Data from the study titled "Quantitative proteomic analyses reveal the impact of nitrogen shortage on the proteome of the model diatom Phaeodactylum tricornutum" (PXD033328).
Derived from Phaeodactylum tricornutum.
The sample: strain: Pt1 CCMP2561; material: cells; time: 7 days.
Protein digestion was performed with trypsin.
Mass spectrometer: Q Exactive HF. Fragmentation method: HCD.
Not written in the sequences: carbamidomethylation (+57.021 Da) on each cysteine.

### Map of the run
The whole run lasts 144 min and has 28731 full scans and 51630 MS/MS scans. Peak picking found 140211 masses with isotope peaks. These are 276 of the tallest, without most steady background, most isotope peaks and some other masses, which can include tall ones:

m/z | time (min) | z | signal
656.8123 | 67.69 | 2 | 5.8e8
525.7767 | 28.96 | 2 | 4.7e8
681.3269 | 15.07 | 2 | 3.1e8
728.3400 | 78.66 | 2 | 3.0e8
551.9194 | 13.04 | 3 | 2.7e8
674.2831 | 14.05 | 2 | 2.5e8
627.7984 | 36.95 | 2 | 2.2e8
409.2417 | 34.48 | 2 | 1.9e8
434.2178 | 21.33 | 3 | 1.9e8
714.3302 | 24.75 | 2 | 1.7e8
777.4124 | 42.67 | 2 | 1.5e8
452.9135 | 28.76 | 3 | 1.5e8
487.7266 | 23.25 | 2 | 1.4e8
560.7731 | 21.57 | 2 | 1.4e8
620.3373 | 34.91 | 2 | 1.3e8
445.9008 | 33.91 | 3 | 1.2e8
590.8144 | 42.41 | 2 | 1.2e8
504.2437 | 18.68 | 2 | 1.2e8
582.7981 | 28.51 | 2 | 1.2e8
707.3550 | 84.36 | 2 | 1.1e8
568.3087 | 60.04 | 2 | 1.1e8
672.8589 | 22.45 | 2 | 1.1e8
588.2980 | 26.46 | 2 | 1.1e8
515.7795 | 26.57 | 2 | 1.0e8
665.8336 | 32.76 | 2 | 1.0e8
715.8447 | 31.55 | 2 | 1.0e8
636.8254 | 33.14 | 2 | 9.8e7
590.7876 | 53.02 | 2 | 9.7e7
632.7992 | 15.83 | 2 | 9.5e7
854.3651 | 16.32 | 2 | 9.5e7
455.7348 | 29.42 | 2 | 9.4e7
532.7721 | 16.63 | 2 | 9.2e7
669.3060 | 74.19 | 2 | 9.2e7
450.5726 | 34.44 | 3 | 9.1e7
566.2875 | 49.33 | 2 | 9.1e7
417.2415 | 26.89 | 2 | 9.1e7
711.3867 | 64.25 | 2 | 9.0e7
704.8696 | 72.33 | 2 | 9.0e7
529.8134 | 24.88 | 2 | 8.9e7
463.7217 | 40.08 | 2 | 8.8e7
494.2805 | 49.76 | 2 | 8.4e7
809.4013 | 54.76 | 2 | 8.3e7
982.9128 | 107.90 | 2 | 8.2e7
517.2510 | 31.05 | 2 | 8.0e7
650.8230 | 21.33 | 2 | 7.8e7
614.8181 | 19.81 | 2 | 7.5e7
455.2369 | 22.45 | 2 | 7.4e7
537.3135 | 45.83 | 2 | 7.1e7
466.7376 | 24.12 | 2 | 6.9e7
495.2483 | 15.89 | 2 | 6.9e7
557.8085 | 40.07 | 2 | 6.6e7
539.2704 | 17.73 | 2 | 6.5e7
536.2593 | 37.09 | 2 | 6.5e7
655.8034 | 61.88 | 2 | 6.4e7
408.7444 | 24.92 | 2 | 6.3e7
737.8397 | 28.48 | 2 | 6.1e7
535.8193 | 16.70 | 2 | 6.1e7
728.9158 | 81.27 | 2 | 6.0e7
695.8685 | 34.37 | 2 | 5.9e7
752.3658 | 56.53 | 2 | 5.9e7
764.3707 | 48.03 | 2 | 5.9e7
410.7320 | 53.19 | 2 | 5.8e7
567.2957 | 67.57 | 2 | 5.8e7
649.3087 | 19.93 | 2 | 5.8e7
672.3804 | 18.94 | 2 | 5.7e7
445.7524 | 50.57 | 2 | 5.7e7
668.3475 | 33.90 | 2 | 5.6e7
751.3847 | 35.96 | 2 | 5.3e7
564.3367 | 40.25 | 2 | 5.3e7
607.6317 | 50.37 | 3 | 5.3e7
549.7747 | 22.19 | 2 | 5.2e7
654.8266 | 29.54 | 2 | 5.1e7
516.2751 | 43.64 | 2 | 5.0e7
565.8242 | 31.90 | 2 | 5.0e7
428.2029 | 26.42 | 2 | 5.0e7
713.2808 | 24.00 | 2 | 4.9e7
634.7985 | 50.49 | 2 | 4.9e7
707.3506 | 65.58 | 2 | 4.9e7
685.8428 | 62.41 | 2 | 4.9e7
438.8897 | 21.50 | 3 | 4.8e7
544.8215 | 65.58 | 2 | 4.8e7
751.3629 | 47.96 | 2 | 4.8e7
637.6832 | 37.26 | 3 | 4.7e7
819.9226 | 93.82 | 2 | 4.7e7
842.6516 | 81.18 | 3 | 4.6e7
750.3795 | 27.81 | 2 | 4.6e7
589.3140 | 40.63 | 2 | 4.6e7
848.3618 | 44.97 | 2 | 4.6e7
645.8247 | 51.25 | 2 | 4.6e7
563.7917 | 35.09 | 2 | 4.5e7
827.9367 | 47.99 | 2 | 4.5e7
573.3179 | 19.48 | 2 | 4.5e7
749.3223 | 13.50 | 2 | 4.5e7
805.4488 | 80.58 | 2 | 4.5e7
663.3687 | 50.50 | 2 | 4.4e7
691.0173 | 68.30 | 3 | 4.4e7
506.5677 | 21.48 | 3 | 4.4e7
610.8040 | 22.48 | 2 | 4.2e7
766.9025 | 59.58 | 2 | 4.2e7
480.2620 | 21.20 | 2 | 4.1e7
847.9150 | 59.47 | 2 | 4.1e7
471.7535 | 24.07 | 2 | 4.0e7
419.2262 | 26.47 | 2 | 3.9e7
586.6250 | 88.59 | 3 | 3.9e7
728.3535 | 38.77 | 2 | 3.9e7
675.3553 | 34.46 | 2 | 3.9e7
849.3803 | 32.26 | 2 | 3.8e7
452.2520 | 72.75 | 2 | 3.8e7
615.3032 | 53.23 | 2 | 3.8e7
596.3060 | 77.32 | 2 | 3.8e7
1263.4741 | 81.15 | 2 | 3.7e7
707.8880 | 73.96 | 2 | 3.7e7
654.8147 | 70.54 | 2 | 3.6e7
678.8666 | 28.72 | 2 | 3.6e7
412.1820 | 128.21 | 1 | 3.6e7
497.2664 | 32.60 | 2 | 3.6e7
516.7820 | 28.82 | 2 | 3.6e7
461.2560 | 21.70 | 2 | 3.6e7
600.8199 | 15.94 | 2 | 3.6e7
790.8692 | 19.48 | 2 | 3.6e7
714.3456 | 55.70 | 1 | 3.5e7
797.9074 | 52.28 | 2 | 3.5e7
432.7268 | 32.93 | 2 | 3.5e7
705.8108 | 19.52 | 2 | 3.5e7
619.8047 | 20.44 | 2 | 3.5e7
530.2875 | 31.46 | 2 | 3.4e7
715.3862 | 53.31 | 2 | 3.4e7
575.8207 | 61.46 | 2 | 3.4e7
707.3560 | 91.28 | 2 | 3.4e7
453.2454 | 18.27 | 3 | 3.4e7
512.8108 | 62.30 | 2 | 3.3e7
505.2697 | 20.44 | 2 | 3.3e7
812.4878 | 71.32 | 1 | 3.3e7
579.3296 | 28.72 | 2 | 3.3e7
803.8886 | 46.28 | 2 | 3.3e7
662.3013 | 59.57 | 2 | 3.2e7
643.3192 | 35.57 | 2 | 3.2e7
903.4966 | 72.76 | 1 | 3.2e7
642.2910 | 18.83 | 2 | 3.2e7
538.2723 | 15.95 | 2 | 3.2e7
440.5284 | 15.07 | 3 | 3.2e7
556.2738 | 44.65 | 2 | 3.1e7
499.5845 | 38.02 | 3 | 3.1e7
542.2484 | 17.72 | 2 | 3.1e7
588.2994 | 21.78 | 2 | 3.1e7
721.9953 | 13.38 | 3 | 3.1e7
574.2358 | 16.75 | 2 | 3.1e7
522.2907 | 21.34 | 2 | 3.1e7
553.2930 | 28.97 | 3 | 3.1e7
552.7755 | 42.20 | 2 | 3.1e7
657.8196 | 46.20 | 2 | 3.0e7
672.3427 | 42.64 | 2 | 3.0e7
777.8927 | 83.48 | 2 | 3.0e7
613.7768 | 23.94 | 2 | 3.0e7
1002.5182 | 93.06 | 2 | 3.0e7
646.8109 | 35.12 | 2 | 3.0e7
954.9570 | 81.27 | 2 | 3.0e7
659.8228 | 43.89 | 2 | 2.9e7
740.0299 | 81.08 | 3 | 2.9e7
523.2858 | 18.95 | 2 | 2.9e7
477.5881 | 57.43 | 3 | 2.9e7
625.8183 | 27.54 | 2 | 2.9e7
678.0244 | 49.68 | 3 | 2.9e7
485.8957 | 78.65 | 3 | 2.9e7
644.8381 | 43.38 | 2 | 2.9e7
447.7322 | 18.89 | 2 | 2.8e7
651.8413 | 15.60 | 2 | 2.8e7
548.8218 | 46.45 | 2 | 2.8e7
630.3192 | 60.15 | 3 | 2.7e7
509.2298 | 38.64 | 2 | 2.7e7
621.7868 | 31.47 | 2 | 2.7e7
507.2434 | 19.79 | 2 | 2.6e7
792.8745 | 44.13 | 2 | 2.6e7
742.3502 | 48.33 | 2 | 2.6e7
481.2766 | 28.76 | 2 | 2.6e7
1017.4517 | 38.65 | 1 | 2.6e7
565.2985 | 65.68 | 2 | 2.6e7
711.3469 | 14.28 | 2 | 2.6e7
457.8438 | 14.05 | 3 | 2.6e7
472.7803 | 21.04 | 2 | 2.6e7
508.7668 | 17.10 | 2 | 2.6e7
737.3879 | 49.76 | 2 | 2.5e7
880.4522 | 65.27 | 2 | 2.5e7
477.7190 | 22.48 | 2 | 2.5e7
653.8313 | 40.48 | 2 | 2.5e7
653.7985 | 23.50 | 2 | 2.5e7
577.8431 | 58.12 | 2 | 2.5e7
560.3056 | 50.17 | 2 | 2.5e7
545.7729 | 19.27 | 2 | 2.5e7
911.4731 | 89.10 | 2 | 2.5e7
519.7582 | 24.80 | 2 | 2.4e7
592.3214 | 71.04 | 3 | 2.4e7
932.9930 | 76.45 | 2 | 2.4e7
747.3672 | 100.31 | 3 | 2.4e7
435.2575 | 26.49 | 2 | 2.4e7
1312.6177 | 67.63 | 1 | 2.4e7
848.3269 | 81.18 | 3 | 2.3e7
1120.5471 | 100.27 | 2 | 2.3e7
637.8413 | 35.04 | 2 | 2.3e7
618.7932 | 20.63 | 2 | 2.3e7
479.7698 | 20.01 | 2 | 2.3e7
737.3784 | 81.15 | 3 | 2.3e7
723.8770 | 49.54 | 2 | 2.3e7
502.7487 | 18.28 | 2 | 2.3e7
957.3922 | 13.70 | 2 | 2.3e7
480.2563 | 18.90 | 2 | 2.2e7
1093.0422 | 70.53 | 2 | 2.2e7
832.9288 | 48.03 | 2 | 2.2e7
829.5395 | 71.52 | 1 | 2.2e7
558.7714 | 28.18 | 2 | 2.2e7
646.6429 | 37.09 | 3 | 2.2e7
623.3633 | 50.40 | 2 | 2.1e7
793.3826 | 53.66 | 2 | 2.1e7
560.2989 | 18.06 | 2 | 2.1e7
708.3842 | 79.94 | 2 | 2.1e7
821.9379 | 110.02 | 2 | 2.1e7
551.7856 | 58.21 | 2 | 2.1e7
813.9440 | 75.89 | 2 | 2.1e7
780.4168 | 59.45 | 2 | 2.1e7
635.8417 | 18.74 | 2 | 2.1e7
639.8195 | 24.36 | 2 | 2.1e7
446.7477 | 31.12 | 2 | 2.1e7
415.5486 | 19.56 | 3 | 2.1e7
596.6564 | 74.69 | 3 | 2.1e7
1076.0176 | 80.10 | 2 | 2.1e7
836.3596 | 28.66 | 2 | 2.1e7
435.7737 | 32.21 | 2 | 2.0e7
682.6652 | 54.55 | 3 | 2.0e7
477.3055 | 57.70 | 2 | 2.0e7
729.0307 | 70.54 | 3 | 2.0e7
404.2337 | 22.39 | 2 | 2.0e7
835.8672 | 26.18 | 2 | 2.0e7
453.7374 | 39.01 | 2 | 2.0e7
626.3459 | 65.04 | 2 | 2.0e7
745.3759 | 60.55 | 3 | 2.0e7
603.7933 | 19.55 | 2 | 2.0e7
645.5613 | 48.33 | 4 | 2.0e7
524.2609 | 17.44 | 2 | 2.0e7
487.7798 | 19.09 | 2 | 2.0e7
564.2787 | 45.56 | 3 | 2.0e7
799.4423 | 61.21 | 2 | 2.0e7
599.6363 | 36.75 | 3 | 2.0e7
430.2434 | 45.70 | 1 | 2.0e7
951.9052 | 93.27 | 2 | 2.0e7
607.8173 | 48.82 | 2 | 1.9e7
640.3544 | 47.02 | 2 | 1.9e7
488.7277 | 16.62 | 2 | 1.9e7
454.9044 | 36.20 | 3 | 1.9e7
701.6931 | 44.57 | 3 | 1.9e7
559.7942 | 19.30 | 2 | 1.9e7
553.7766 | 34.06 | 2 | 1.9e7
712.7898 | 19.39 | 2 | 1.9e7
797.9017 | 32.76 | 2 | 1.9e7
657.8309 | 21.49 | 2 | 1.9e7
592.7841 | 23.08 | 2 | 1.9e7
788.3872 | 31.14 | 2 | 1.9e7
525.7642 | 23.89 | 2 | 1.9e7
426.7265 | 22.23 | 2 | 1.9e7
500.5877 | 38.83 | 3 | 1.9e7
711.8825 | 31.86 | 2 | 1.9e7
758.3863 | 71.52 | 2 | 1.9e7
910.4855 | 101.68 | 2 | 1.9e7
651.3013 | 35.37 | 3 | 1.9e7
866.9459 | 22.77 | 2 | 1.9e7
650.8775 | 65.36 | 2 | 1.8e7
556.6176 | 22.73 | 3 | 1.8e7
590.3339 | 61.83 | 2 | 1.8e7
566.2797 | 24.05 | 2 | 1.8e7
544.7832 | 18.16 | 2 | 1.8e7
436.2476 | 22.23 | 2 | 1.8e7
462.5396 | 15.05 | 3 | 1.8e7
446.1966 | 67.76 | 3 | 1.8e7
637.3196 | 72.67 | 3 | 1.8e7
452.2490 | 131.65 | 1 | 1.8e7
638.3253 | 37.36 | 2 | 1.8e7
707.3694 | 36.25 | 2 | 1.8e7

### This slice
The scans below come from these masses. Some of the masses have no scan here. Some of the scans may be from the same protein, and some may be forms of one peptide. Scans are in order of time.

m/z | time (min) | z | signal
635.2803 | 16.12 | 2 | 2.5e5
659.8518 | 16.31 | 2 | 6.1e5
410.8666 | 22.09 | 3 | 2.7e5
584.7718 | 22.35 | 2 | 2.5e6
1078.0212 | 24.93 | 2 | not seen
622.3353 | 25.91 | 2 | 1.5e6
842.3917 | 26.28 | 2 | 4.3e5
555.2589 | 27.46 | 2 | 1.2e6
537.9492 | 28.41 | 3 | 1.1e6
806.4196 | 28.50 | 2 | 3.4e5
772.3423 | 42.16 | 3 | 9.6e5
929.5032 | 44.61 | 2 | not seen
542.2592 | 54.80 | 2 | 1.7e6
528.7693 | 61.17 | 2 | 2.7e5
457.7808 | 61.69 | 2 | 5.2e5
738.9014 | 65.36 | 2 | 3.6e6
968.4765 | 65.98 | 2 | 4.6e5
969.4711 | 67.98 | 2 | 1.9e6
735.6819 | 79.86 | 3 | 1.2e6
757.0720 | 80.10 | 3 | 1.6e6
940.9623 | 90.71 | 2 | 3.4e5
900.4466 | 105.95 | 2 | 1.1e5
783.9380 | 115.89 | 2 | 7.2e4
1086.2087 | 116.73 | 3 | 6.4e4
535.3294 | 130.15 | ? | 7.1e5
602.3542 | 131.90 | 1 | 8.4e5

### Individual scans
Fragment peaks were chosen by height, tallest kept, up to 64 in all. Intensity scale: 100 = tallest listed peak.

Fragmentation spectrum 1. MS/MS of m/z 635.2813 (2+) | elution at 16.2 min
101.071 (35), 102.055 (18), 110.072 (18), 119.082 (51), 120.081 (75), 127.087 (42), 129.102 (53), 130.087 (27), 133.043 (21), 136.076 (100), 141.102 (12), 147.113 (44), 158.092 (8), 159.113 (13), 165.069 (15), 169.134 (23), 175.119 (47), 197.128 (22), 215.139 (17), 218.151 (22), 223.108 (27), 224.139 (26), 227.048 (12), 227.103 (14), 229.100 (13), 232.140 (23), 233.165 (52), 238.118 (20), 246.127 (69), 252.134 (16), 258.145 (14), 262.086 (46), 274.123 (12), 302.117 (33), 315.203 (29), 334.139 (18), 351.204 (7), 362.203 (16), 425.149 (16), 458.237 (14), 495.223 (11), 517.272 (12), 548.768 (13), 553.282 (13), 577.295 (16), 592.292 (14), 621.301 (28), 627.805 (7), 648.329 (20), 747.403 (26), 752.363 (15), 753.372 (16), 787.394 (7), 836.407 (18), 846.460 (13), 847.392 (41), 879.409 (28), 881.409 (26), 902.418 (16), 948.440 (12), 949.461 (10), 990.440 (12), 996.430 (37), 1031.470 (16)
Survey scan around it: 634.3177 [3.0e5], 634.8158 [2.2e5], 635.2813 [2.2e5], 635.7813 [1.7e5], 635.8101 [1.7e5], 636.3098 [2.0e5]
Fragment matches: 101.071 [Q immonium], 102.055 [E immonium], 133.043 [a1], 136.076 [Y immonium], 158.092 [y1-NH3], 175.119 [y1], 246.127 [a2], 274.123 [b2], 553.282 [y4], 752.363 [y6], 881.409 [y7], 996.430 [y8]
Best hit: CLDEAQSYQR (very strong, 99%)

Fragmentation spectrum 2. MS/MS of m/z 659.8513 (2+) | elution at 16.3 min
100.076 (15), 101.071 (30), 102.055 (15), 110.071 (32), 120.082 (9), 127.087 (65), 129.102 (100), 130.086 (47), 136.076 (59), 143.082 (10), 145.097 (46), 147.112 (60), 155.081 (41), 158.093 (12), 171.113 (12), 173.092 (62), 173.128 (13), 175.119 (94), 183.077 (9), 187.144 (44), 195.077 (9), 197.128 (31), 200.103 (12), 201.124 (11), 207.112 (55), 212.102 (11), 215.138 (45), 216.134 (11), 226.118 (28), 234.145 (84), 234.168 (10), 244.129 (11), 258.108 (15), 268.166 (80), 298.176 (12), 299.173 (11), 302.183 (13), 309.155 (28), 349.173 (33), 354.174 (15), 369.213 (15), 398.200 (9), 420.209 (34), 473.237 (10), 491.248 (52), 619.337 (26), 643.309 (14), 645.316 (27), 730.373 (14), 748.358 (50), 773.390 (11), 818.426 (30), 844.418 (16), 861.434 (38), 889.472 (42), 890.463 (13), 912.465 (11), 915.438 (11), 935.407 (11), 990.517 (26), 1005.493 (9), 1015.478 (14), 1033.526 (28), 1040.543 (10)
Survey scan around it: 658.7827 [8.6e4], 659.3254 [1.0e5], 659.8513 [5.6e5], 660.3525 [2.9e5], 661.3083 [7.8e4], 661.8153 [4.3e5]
Fragment matches: nothing assigned
Best hit: no peptide assigned

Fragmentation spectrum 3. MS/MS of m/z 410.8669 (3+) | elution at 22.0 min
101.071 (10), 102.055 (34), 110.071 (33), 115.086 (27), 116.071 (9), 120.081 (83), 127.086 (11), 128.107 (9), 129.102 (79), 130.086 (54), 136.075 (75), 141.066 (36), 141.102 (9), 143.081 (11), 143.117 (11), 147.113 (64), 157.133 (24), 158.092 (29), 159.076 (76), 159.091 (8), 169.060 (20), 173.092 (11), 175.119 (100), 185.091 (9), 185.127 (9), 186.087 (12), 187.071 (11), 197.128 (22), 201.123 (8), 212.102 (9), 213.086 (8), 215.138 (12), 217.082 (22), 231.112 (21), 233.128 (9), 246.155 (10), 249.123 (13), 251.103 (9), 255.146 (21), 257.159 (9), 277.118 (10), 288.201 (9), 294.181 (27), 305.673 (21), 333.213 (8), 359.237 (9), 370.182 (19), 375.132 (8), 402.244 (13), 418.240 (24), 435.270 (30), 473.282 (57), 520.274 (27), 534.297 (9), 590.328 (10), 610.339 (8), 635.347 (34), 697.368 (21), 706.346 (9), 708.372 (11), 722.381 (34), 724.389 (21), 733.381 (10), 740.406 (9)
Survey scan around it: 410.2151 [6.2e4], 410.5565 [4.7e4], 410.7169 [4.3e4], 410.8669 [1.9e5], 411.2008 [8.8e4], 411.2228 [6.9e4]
Fragment matches: 102.055 [E immonium], 110.071 [H immonium], 120.081 [F immonium], 158.092 [y1-NH3], 159.076 [a2], 169.060 [b2-H2O], 175.119 [y1], 187.071 [b2], 305.673 [y5^2], 402.244 [y3], 473.282 [y4], 610.339 [y5], 697.368 [y6]
Best hit: DAEFASHALNR (very strong, 98%)

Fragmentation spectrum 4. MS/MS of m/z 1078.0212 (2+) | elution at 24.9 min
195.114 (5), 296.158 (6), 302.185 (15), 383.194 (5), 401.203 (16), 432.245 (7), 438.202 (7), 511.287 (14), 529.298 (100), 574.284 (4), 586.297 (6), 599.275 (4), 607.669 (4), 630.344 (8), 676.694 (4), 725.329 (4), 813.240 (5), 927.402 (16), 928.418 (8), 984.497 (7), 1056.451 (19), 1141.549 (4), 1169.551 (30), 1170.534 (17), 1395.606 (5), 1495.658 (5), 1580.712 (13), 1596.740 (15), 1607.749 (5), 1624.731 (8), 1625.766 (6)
Fragment matches: 195.114 [PP internal], 296.158 [TPP internal], 383.194 [PPTS internal], 432.245 [y4], 511.287 [y5-H2O], 529.298 [y5], 586.297 [b6], 630.344 [y6], 927.402 [b9], 984.497 [y9], 1056.451 [b10], 1141.549 [a11], 1169.551 [b11], 1596.740 [a15], 1607.749 [b15-NH3], 1624.731 [b15]
Best hit: LGSGRDEPDELPEQTPPTSK via the M+2 peak (strong, 90%)

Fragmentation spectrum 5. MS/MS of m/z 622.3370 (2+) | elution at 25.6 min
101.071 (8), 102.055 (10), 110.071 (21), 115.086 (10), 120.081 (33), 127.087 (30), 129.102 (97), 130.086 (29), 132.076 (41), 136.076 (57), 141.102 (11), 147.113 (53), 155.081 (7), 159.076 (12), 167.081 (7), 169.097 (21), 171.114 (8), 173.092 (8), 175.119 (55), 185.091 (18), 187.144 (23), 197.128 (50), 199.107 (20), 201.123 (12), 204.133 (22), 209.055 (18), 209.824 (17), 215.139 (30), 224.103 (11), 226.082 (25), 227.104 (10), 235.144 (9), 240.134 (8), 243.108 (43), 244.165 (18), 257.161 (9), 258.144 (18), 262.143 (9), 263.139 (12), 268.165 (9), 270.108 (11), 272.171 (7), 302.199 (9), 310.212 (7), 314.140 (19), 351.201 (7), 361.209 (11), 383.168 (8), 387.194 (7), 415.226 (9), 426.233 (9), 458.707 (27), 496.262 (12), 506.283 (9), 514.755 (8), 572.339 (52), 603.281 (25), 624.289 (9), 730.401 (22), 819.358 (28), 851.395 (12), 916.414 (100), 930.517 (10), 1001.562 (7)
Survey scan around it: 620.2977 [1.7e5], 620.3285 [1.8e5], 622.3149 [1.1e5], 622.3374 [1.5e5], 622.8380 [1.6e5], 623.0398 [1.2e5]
Fragment matches: 101.071 [Q immonium], 129.102 [y1-H2O], 130.086 [y1-NH3], 147.113 [y1], 226.082 [b2-NH3], 243.108 [b2], 257.161 [y2-H2O], 258.144 [y2-NH3], 314.140 [b3], 383.168 [b4-H2O], 426.233 [PSLQ internal], 572.339 [y5], 730.401 [y7], 930.517 [y9], 1001.562 [y10]
Best hit: NQASLSAPSLQK (strong, 90%)

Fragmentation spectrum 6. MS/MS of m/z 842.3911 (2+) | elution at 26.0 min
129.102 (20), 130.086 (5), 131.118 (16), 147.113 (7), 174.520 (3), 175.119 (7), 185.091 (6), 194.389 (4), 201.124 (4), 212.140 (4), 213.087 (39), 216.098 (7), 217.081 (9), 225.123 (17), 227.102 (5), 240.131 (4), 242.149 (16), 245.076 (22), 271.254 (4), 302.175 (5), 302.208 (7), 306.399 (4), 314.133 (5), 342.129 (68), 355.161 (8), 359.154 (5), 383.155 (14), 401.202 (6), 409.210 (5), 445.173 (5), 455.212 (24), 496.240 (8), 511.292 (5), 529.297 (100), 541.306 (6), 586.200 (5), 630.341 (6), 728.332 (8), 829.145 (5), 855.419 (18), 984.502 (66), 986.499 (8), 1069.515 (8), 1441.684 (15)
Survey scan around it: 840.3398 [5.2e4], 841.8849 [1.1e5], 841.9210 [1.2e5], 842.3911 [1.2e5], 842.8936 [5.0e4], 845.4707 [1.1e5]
Fragment matches: 129.102 [y1-H2O], 130.086 [y1-NH3], 147.113 [y1], 185.091 [PD-CO internal], 213.087 [PD internal], 217.081 [a2], 227.102 [EP internal], 245.076 [b2], 314.133 [a3], 342.129 [b3], 355.161 [PEQ internal], 359.154 [EQT internal], 455.212 [PDEL internal], 511.292 [y5-H2O], 529.297 [y5], 586.200 [b5], 630.341 [y6], 984.502 [y9]
Best hit: DEPDELPEQTPPTSK via the M+1 peak (very strong, 99%)

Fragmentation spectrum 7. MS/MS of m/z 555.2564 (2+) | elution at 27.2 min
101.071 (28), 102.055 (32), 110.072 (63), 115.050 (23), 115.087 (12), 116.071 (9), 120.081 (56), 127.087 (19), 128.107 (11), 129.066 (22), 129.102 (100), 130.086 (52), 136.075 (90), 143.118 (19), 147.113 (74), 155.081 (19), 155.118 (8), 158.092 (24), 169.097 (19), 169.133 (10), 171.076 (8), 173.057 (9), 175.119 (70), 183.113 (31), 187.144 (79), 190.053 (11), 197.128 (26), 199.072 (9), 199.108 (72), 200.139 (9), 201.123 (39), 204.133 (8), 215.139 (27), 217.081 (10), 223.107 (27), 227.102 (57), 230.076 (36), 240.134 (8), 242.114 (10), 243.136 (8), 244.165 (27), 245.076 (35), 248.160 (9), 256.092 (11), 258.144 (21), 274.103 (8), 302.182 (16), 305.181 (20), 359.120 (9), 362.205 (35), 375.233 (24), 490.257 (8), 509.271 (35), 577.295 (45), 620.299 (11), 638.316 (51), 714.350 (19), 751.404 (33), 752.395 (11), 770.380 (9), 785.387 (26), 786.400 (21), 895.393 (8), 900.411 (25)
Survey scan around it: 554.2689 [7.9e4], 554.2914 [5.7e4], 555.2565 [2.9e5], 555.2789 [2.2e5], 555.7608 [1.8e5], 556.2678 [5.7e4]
Fragment matches: 102.055 [E immonium], 115.050 [b2], 120.081 [F immonium], 129.102 [y1-H2O], 130.086 [y1-NH3], 147.113 [y1], 230.076 [b3], 248.160 [y2], 305.181 [y3], 359.120 [b4], 362.205 [y4], 509.271 [y5], 620.299 [y6-H2O], 638.316 [y6], 751.404 [y7]
Best hit: GGDEIEFGGTK (very strong, 99%)

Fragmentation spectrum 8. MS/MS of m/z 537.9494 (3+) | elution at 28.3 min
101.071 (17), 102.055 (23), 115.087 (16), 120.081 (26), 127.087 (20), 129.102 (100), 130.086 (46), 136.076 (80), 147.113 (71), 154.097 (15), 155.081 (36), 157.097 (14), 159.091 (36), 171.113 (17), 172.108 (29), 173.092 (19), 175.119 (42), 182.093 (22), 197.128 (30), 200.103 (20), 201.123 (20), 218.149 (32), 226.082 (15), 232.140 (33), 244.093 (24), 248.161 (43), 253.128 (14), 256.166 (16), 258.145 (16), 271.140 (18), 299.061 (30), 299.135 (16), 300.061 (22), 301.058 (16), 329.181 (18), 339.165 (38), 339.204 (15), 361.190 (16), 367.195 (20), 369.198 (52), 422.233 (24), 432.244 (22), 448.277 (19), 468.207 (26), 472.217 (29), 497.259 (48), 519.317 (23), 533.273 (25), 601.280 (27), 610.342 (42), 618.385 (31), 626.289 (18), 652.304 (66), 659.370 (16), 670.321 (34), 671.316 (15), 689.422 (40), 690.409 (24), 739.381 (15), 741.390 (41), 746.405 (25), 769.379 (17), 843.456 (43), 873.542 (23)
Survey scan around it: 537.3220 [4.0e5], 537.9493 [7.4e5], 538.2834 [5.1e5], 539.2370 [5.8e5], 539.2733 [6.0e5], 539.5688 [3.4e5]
Fragment matches: 102.055 [a1], 129.102 [y1-H2O], 130.086 [y1-NH3], 147.113 [y1], 258.145 [y2-H2O], 299.135 [PSN internal], 422.233 [y8^2], 432.244 [y4], 472.217 [b4], 652.304 [b6-H2O], 659.370 [y6], 670.321 [b6], 741.390 [a7], 746.405 [y7], 769.379 [b7], 843.456 [y8]
Best hit: ERGEPTVPSNLGVEK (very strong, 99%)

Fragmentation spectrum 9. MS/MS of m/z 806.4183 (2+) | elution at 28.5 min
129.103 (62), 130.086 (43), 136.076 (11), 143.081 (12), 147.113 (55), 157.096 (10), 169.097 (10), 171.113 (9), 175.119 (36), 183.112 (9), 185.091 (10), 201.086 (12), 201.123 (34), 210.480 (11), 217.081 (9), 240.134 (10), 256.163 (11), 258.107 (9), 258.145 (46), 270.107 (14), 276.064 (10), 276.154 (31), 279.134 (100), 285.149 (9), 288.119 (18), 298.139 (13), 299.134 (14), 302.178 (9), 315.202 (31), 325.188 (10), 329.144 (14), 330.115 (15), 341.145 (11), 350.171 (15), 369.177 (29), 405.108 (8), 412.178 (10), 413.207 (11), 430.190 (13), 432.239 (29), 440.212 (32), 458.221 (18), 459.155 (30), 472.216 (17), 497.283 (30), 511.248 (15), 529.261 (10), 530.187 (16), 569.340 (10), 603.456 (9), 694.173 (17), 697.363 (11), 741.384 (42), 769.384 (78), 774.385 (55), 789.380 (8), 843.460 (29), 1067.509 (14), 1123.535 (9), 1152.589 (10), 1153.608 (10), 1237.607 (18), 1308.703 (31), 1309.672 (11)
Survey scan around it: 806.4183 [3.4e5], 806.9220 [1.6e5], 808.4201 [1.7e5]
The same neutral mass as scan 8, in a different charge state and at about the same time. The peaks in common include scan 8's b4, b7, y1, y4 and y8.
Fragment matches: 129.103 [y1-H2O], 130.086 [y1-NH3], 147.113 [y1], 258.145 [y2-H2O], 276.154 [y2], 299.134 [PSN internal], 432.239 [y4], 472.216 [b4], 741.384 [a7], 769.384 [b7], 843.460 [y8], 1067.509 [b10], 1237.607 [b12], 1308.703 [y13-H2O], 1309.672 [y13-NH3]
Best hit: ERGEPTVPSNLGVEK (very strong, 98%)

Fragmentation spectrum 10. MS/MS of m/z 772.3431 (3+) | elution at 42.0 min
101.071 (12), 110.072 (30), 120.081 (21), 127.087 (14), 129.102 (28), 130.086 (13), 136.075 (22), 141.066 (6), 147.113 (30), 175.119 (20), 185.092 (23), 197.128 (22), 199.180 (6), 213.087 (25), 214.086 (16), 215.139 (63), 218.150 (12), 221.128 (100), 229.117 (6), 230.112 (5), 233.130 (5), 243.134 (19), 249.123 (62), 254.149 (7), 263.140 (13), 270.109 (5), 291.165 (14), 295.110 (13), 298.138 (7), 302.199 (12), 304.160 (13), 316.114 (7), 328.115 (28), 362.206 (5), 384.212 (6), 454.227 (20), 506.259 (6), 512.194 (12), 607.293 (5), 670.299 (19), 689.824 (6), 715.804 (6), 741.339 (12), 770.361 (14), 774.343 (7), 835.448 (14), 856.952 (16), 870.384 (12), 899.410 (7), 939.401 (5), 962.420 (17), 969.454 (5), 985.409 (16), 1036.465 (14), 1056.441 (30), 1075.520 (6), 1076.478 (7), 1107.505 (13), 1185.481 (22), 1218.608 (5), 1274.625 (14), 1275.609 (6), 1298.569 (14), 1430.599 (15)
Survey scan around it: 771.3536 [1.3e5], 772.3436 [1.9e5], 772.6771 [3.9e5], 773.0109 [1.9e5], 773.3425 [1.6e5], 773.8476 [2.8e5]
Fragment matches: 110.072 [H immonium], 129.102 [y1-H2O], 130.086 [y1-NH3], 136.075 [Y immonium], 147.113 [y1], 215.139 [a2], 218.150 [y2], 243.134 [b2], 304.160 [y6^2], 328.115 [PDD internal], 506.259 [y5], 715.804 [y12^2], 770.361 [y7], 899.410 [y8], 1036.465 [y9], 1107.505 [y10], 1430.599 [y12]
Best hit: ELPDDTTIYCAHEYTSSNAK (very strong, 99%)

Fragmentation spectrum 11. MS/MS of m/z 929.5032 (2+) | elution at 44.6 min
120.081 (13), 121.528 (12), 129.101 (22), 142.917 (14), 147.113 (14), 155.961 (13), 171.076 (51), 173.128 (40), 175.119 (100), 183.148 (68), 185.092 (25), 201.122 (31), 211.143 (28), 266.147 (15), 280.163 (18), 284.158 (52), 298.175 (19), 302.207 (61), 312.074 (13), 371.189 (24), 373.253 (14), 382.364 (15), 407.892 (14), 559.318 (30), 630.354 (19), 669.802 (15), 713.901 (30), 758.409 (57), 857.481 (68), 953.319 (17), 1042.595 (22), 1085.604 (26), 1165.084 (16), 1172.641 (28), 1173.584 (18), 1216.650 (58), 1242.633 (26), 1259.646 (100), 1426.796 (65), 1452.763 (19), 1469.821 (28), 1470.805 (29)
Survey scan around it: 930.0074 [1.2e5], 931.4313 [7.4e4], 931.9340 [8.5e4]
Fragment matches: 173.128 [a2], 175.119 [y1], 183.148 [PI-CO internal], 185.092 [SP internal], 201.122 [b2], 211.143 [PI internal], 280.163 [SPI-H2O internal], 284.158 [b3-H2O], 298.175 [SPI internal], 371.189 [b4-H2O], 373.253 [y3], 559.318 [y5], 630.354 [y6], 758.409 [y7], 857.481 [y8], 1085.604 [y10], 1172.641 [y11], 1242.633 [y12-NH3], 1259.646 [y12], 1452.763 [y14-NH3], 1469.821 [y14]
Best hit: VTTSPISSGK[Carbamyl]VQAGEVVR (strong, 90%)

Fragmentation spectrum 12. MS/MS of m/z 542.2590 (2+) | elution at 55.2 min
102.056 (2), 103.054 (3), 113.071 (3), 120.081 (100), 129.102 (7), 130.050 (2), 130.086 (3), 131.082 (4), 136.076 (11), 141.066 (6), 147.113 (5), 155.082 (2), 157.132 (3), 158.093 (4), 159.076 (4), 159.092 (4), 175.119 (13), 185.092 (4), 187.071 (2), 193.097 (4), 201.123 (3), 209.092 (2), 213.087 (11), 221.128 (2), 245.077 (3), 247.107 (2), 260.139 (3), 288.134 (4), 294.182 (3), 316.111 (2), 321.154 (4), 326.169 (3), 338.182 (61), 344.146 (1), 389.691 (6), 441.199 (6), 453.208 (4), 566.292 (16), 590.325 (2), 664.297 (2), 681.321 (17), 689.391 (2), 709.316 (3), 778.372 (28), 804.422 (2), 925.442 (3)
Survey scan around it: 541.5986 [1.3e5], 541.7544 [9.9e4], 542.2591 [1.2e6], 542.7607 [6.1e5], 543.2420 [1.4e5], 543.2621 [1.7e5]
Fragment matches: 120.081 [F immonium], 131.082 [a2], 136.076 [Y immonium], 141.066 [b2-H2O], 158.093 [y1-NH3], 159.076 [b2], 175.119 [y1], 185.092 [PD-CO internal], 213.087 [PD internal], 288.134 [b3-H2O], 321.154 [y2-NH3], 326.169 [PDL internal], 338.182 [y2], 344.146 [DLD internal], 389.691 [y6^2], 441.199 [PDLD internal], 453.208 [y3], 566.292 [y4], 664.297 [y5-NH3], 681.321 [y5], 778.372 [y6], 925.442 [y7]
Best hit: GTFPDLDYR (very strong, 99%)

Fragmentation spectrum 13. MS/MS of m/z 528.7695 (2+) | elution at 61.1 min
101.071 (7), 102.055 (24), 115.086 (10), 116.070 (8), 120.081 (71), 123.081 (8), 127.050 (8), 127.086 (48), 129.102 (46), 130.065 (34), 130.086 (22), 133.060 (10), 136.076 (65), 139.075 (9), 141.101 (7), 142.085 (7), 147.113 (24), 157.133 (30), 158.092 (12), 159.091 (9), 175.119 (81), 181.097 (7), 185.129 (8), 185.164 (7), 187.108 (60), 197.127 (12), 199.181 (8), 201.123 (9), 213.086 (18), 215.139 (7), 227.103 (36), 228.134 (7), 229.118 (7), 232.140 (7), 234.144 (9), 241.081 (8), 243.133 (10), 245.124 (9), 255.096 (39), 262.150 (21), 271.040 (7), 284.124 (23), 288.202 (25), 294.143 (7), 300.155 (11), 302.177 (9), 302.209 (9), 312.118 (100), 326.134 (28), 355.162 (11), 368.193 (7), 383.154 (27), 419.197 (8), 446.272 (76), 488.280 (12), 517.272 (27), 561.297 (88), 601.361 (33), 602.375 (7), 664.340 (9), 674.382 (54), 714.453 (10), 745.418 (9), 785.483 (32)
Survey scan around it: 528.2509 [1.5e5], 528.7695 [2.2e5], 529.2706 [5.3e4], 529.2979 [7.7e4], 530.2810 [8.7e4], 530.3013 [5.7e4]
Fragment matches: 101.071 [Q immonium], 102.055 [E immonium], 158.092 [y1-NH3], 175.119 [y1], 213.086 [a2], 241.081 [b2], 245.124 [y2-NH3], 262.150 [y2], 284.124 [a3], 300.155 [ALD internal], 312.118 [b3], 355.162 [a4], 383.154 [b4], 446.272 [y4], 561.297 [y5], 674.382 [y6], 745.418 [y7]
Best hit: [Gln->pyro-Glu]-QEAALDALSR (very strong, 99%)

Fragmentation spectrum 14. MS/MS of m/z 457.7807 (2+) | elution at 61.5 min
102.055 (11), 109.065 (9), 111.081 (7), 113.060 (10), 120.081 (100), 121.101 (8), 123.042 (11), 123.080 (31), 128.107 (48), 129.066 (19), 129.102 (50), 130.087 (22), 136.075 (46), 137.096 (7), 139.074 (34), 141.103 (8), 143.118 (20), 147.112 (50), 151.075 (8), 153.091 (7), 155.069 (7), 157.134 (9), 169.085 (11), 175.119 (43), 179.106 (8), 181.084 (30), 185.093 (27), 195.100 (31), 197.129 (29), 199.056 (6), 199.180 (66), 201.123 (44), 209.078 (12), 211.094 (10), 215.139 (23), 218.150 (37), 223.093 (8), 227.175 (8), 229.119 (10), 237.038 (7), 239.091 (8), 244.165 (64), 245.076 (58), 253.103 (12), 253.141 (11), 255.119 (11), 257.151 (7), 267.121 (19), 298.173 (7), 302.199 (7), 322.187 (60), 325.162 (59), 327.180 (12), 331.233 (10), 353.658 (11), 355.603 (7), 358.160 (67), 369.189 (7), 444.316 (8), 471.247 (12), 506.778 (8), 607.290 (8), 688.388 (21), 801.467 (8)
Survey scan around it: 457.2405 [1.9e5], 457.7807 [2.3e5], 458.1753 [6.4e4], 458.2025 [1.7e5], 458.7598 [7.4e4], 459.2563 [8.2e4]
Fragment matches: 102.055 [E immonium], 129.102 [y1-H2O], 130.087 [y1-NH3], 147.112 [y1], 199.180 [a2], 201.123 [y2-NH3], 218.150 [y2], 227.175 [b2], 331.233 [y3], 358.160 [LDE internal], 444.316 [y4], 471.247 [b4], 688.388 [y6], 801.467 [y7]
Best hit: LLDELLAK (very strong, 99%)

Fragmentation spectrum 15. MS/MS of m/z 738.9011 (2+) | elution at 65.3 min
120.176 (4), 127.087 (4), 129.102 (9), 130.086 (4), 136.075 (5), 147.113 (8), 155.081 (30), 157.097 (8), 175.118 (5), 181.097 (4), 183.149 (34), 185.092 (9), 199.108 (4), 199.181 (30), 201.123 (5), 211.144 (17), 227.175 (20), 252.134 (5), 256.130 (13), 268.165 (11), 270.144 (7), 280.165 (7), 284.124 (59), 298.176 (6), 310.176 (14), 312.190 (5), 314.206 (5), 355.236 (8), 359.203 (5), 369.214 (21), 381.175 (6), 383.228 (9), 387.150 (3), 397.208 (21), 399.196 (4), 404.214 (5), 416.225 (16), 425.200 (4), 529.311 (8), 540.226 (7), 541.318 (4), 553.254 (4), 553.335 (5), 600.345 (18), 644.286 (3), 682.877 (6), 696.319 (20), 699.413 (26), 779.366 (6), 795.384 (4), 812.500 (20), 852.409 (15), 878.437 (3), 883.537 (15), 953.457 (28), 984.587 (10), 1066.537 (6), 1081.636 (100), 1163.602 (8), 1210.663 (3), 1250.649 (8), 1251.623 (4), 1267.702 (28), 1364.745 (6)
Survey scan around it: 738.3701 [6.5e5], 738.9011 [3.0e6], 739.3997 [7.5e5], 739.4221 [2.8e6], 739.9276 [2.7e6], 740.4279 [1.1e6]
Fragment matches: 129.102 [y1-H2O], 130.086 [y1-NH3], 136.075 [Y immonium], 147.113 [y1], 199.181 [a2], 227.175 [b2], 280.165 [LSP-H2O internal], 298.176 [LSP internal], 310.176 [y2], 312.190 [PIT internal], 314.206 [b3], 369.214 [PITG internal], 387.150 [GVDD internal], 425.200 [y3], 540.226 [y4], 696.319 [y6], 795.384 [y7], 852.409 [y8], 953.457 [y9], 1066.537 [y10], 1163.602 [y11], 1250.649 [y12]
Best hit: ILSPITGVGVDDYK (very strong, 99%)
Another precursor seems to contribute: LPGEPTAIVALGPSR (2+, m/z 739.42): 175.118 [y1], 211.144 [b2], 268.165 [b3], 359.203 [y3], 397.208 [b4], 416.225 [y4], 529.311 [y5], 600.345 [y6], 699.413 [y7], 812.500 [y8], 883.537 [y9], 984.587 [y10], 1081.636 [y11], 1267.702 [y13], 1364.745 [y14]

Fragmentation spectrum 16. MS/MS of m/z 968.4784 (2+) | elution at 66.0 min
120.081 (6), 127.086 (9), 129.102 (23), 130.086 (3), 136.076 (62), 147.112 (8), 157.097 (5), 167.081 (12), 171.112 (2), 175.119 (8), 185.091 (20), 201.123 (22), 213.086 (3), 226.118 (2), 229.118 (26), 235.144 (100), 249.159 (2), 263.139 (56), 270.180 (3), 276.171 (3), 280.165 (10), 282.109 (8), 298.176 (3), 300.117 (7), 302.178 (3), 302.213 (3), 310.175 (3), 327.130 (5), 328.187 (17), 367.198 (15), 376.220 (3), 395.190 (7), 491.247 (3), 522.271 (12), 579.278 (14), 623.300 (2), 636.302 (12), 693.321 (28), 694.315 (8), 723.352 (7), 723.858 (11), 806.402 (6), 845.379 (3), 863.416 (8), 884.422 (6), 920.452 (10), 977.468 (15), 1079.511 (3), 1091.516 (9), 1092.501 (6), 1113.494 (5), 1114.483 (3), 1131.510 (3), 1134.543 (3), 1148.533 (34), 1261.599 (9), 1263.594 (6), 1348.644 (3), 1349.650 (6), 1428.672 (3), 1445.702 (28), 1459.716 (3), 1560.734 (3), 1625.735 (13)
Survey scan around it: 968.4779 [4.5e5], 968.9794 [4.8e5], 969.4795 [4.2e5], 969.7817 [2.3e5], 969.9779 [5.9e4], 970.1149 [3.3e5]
Fragment matches: 129.102 [y1-H2O], 130.086 [y1-NH3], 136.076 [Y immonium], 147.112 [y1], 157.097 [PS-CO internal], 167.081 [PS-H2O internal], 171.112 [IG internal], 185.091 [PS internal], 201.123 [SI internal], 213.086 [DP internal], 229.118 [LD internal], 235.144 [a2], 263.139 [b2], 280.165 [PSI-H2O internal], 282.109 [DPS-H2O internal], 298.176 [PSI internal], 300.117 [DPS internal], 310.175 [y2], 327.130 [GGPD internal], 328.187 [VLD internal], 367.198 [y3], 376.220 [b3], 491.247 [b4], 579.278 [y5], 636.302 [y6], 693.321 [y7], 723.352 [y16^2], 723.858 [y16^2+i], 806.402 [y8], 863.416 [y9], 920.452 [y10], 977.468 [y11], 1091.516 [y12], 1131.510 [y13-NH3], 1148.533 [y13], 1261.599 [y14], 1348.644 [y15], 1428.672 [y16-NH3], 1445.702 [y16], 1560.734 [y17]
Best hit: YVLDPSIGNGGGLGGPDGYK (very strong, 99%)

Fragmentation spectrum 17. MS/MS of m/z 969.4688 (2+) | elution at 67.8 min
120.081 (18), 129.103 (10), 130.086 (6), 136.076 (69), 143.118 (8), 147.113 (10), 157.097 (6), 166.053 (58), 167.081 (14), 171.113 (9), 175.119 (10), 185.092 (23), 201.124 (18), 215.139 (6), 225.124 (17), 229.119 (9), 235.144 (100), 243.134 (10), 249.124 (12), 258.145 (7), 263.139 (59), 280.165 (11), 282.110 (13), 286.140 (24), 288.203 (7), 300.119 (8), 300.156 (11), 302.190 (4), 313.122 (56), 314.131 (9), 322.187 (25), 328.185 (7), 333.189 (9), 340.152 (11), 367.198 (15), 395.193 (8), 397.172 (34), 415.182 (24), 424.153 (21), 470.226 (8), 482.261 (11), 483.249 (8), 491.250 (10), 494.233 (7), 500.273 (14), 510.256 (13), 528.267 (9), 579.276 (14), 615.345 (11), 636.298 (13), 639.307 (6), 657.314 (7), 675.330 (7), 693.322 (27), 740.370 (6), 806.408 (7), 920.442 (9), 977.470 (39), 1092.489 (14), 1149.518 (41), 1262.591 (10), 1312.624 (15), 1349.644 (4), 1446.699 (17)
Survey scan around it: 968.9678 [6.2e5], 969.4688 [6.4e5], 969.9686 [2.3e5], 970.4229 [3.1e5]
Fragment matches: 129.103 [y1-H2O], 130.086 [y1-NH3], 136.076 [Y immonium], 143.118 [IG-CO internal], 147.113 [y1], 157.097 [PS-CO internal], 167.081 [PS-H2O internal], 171.113 [IG internal], 185.092 [PS internal], 201.124 [SI internal], 229.119 [LD internal], 235.144 [a2], 258.145 [SIG internal], 263.139 [b2], 282.110 [DPS-H2O internal], 286.140 [IGN[Deamidated] internal], 300.119 [DPS internal], 328.185 [VLD internal], 367.198 [y3], 470.226 [PSIGN[Deamidated] internal], 491.250 [b4], 579.276 [y5], 636.298 [y6], 657.314 [b6-H2O], 675.330 [b6], 693.322 [y7], 806.408 [y8], 920.442 [y10], 977.470 [y11], 1092.489 [y12], 1149.518 [y13], 1262.591 [y14], 1349.644 [y15], 1446.699 [y16]
Best hit: YVLDPSIGN[Deamidated]GGGLGGPDGYK via the M+1 peak (strong, 90%)

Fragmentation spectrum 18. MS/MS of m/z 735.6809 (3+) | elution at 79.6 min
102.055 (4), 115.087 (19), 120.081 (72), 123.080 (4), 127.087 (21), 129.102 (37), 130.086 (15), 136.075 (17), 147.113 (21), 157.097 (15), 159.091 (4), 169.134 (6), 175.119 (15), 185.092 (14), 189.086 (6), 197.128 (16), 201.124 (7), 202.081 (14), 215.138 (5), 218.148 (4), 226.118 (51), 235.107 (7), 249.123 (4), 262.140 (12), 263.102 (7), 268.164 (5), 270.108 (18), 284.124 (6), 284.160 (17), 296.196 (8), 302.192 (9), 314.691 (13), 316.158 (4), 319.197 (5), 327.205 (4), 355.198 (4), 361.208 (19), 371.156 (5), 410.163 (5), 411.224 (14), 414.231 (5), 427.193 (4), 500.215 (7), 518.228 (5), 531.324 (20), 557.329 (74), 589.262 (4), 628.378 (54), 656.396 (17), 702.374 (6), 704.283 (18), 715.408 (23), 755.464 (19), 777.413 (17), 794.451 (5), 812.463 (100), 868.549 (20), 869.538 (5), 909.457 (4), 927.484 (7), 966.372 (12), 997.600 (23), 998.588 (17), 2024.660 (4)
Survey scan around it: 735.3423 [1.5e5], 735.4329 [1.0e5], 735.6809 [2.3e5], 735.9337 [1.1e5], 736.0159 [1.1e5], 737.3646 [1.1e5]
Fragment matches: 120.081 [F immonium], 175.119 [y1], 202.081 [b2], 270.108 [PGD internal], 314.691 [y6^2], 355.198 [PSGL internal], 371.156 [PGDT internal], 410.163 [b4-NH3], 427.193 [b4], 531.324 [y5], 589.262 [PGDTFA internal], 628.378 [y6], 715.408 [y7], 794.451 [y8-H2O], 812.463 [y8], 927.484 [y9]
Best hit: SNPQPGDTFADFDPSPSGLVR via the M+1 peak (strong, 90%)

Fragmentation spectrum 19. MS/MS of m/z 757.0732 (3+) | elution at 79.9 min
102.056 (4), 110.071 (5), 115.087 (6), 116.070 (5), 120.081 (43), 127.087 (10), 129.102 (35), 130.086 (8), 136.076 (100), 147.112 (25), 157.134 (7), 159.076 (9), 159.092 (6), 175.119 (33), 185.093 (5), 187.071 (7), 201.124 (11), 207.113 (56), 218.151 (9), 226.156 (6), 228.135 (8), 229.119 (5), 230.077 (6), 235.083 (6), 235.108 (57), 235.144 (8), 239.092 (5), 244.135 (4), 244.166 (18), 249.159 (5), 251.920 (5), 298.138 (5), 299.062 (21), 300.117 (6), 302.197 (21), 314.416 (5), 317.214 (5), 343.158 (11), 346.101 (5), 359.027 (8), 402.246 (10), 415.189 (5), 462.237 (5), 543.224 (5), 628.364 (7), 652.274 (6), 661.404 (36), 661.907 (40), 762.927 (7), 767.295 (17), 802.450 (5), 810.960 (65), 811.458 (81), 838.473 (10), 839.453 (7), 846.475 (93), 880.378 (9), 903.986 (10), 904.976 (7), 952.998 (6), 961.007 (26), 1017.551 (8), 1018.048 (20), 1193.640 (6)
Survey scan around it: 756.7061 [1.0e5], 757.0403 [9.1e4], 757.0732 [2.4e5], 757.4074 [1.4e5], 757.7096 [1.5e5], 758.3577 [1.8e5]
Fragment matches: 102.056 [E immonium], 136.076 [Y immonium], 159.076 [DA-CO internal], 175.119 [y1], 185.093 [PS internal], 187.071 [DA internal], 201.124 [DL-CO internal], 207.113 [a2], 228.135 [LN internal], 229.119 [DL internal], 230.077 [ND internal], 235.108 [b2], 298.138 [PEA internal], 300.117 [PSD internal], 343.158 [LND internal], 402.246 [y4], 462.237 [b4], 661.404 [y12^2], 661.907 [y12^2+i], 802.450 [y15-NH3^2], 810.960 [y15^2], 811.458 [y15^2+i], 838.473 [y8], 846.475 [y16^2], 903.986 [y17^2], 961.007 [y18^2], 1017.551 [y19^2], 1018.048 [y19^2+i]
Best hit: YALNDAPSDLLTRPLPEAVGR via the M+1 peak (strong, 90%)

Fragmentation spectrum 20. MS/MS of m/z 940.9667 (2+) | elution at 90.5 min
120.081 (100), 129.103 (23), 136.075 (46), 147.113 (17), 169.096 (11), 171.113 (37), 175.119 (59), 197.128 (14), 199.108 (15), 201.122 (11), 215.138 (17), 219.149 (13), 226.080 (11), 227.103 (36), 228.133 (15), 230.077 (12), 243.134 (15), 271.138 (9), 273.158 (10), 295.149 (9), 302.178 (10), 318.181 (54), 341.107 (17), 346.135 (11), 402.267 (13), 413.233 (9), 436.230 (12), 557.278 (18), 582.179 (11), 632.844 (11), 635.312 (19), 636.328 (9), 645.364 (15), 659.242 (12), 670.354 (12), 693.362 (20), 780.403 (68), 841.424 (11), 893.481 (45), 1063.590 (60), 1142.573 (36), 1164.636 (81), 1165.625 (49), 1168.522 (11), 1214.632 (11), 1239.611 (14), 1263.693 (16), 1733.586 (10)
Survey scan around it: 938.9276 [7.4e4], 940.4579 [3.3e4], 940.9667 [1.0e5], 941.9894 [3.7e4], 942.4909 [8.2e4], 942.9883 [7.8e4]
Fragment matches: 120.081 [F immonium], 171.113 [GL internal], 175.119 [y1], 201.122 [VT internal], 226.080 [b2-NH3], 228.133 [LN internal], 230.077 [ND internal], 341.107 [b3-NH3], 436.230 [y3], 693.362 [y6], 780.403 [y7], 893.481 [y8], 1063.590 [y10], 1164.636 [y11], 1263.693 [y12]
Best hit: QNDDGSVTGLISGSLNFR via the M+1 peak (strong, 90%)

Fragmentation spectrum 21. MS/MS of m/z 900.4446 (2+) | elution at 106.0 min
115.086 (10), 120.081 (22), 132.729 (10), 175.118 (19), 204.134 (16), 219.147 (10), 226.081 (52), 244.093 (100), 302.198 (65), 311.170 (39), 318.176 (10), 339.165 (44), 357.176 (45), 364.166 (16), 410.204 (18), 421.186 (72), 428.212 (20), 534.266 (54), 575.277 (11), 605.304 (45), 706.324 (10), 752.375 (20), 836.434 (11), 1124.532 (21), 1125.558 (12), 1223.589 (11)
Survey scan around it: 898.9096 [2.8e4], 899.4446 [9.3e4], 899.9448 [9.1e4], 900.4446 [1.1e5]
Fragment matches: 120.081 [F immonium], 204.134 [y2], 226.081 [b2-H2O], 244.093 [b2], 339.165 [b3-H2O], 357.176 [b3], 364.166 [y3], 410.204 [b4-H2O], 421.186 [y4], 428.212 [b4], 534.266 [y5], 575.277 [b5], 605.304 [y6], 752.375 [y7], 1124.532 [y11], 1223.589 [y12]
Best hit: ENIAFVGDSLFALGCGK via the M+2 peak (very strong, 99%)

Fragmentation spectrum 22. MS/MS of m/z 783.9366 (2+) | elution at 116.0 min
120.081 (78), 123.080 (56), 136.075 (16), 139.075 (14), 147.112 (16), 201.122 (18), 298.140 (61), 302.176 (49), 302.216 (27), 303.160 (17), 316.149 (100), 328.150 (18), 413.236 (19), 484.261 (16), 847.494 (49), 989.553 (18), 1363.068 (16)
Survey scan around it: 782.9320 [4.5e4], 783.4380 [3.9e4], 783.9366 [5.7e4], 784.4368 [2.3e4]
Fragment matches: 120.081 [F immonium], 147.112 [y1], 201.122 [b2], 298.140 [b3-H2O], 316.149 [b3], 328.150 [PTE internal], 847.494 [y7]
Best hit: LSDLFAAPTEILFK via the M+2 peak (strong, 90%)

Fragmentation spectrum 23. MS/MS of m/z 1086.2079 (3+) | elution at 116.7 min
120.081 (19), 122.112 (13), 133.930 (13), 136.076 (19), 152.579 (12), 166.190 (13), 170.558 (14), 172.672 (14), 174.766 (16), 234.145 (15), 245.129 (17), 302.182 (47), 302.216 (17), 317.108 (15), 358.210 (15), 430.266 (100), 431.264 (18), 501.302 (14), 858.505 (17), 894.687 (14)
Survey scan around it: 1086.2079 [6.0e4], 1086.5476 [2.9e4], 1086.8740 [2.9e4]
Fragment matches: 120.081 [F immonium], 136.076 [Y immonium], 234.145 [y2], 245.129 [PF internal], 317.108 [SND internal], 358.210 [PFI internal], 430.266 [y4], 501.302 [y5], 858.505 [y8]
Best hit: GVLGSNM[Oxidation]GLEDPTLLSNDFAYSTPFIAPVSK (weak, 60%)

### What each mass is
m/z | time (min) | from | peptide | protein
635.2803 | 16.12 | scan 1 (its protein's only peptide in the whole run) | CLDEAQSYQR | Rhodanese domain-containing protein (B7G819) (rests on one peptide)
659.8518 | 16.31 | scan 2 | unknown | -
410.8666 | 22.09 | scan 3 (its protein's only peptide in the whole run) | DAEFASHALNR | UBX domain-containing protein (A0A8J9X171) (rests on one peptide)
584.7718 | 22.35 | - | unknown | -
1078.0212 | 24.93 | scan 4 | LGSGRDEPDELPEQTPPTSK via the M+2 peak | Uncharacterized protein (B7FW47)
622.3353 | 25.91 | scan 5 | NQASLSAPSLQK | Uncharacterized protein (B7FW47)
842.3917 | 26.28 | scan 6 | DEPDELPEQTPPTSK via the M+1 peak | Uncharacterized protein (B7FW47)
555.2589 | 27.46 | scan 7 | GGDEIEFGGTK | hydroxyacylglutathione hydrolase (B7GDI1)
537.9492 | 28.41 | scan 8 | ERGEPTVPSNLGVEK | hydroxyacylglutathione hydrolase (B7GDI1)
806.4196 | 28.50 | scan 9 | ERGEPTVPSNLGVEK | hydroxyacylglutathione hydrolase (B7GDI1)
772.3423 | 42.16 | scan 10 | ELPDDTTIYCAHEYTSSNAK | hydroxyacylglutathione hydrolase (B7GDI1)
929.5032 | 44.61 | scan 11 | VTTSPISSGK[Carbamyl]VQAGEVVR | Uncharacterized protein (B7FW47)
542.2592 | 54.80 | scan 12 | GTFPDLDYR | Uncharacterized protein (B7FW47)
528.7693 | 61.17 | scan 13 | [Gln->pyro-Glu]-QEAALDALSR | Uncharacterized protein (B7FW47)
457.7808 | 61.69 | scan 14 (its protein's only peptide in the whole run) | LLDELLAK | NAD-dependent epimerase/dehydratase domain-containing protein (A0A8J9SQL3) (rests on one peptide)
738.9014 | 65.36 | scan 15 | ILSPITGVGVDDYK | Uncharacterized protein (B7FW47)
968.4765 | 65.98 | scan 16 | YVLDPSIGNGGGLGGPDGYK | Uncharacterized protein (B7FW47)
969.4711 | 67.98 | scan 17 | YVLDPSIGN[Deamidated]GGGLGGPDGYK via the M+1 peak | Uncharacterized protein (B7FW47)
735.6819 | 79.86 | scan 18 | SNPQPGDTFADFDPSPSGLVR via the M+1 peak | Uncharacterized protein (B7FW47)
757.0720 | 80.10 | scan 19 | YALNDAPSDLLTRPLPEAVGR via the M+1 peak | Uncharacterized protein (B7FW47)
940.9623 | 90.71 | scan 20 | QNDDGSVTGLISGSLNFR via the M+1 peak | Uncharacterized protein (B7FW47)
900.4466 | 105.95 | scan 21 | ENIAFVGDSLFALGCGK via the M+2 peak | hydroxyacylglutathione hydrolase (B7GDI1)
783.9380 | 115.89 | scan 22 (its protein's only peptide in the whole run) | LSDLFAAPTEILFK via the M+2 peak | UBX domain-containing protein (A0A8J9X171) (rests on one peptide)
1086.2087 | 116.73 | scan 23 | GVLGSNM[Oxidation]GLEDPTLLSNDFAYSTPFIAPVSK (uncertain) | Uncharacterized protein (B7FW47), if the peptide is right
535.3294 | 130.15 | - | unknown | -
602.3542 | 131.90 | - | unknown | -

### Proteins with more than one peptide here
- Scans 3 and 22: 2 peptides of UBX domain-containing protein (PTTT1_LOCUS4236, A0A8J9X171). These scans cover residues 173-186 and 211-221 of its 242 residues.
- Scans 4, 5, 6, 11, 12, 13, 15, 16, 17, 18, 19 and 20: 11 peptides of Uncharacterized protein (PHATRDRAFT_44924, B7FW47). These scans cover residues 68-88, 138-146, 379-419, 424-437, 511-522, 640-649, 661-680, 694-711 and 716-733 of its 743 residues. Scan 23 may belong here too.
- Scans 7, 8, 9, 10 and 21: 4 peptides of hydroxyacylglutathione hydrolase (GLO_2, B7GDI1). These scans cover residues 98-108, 129-145, 163-182 and 206-220 of its 262 residues.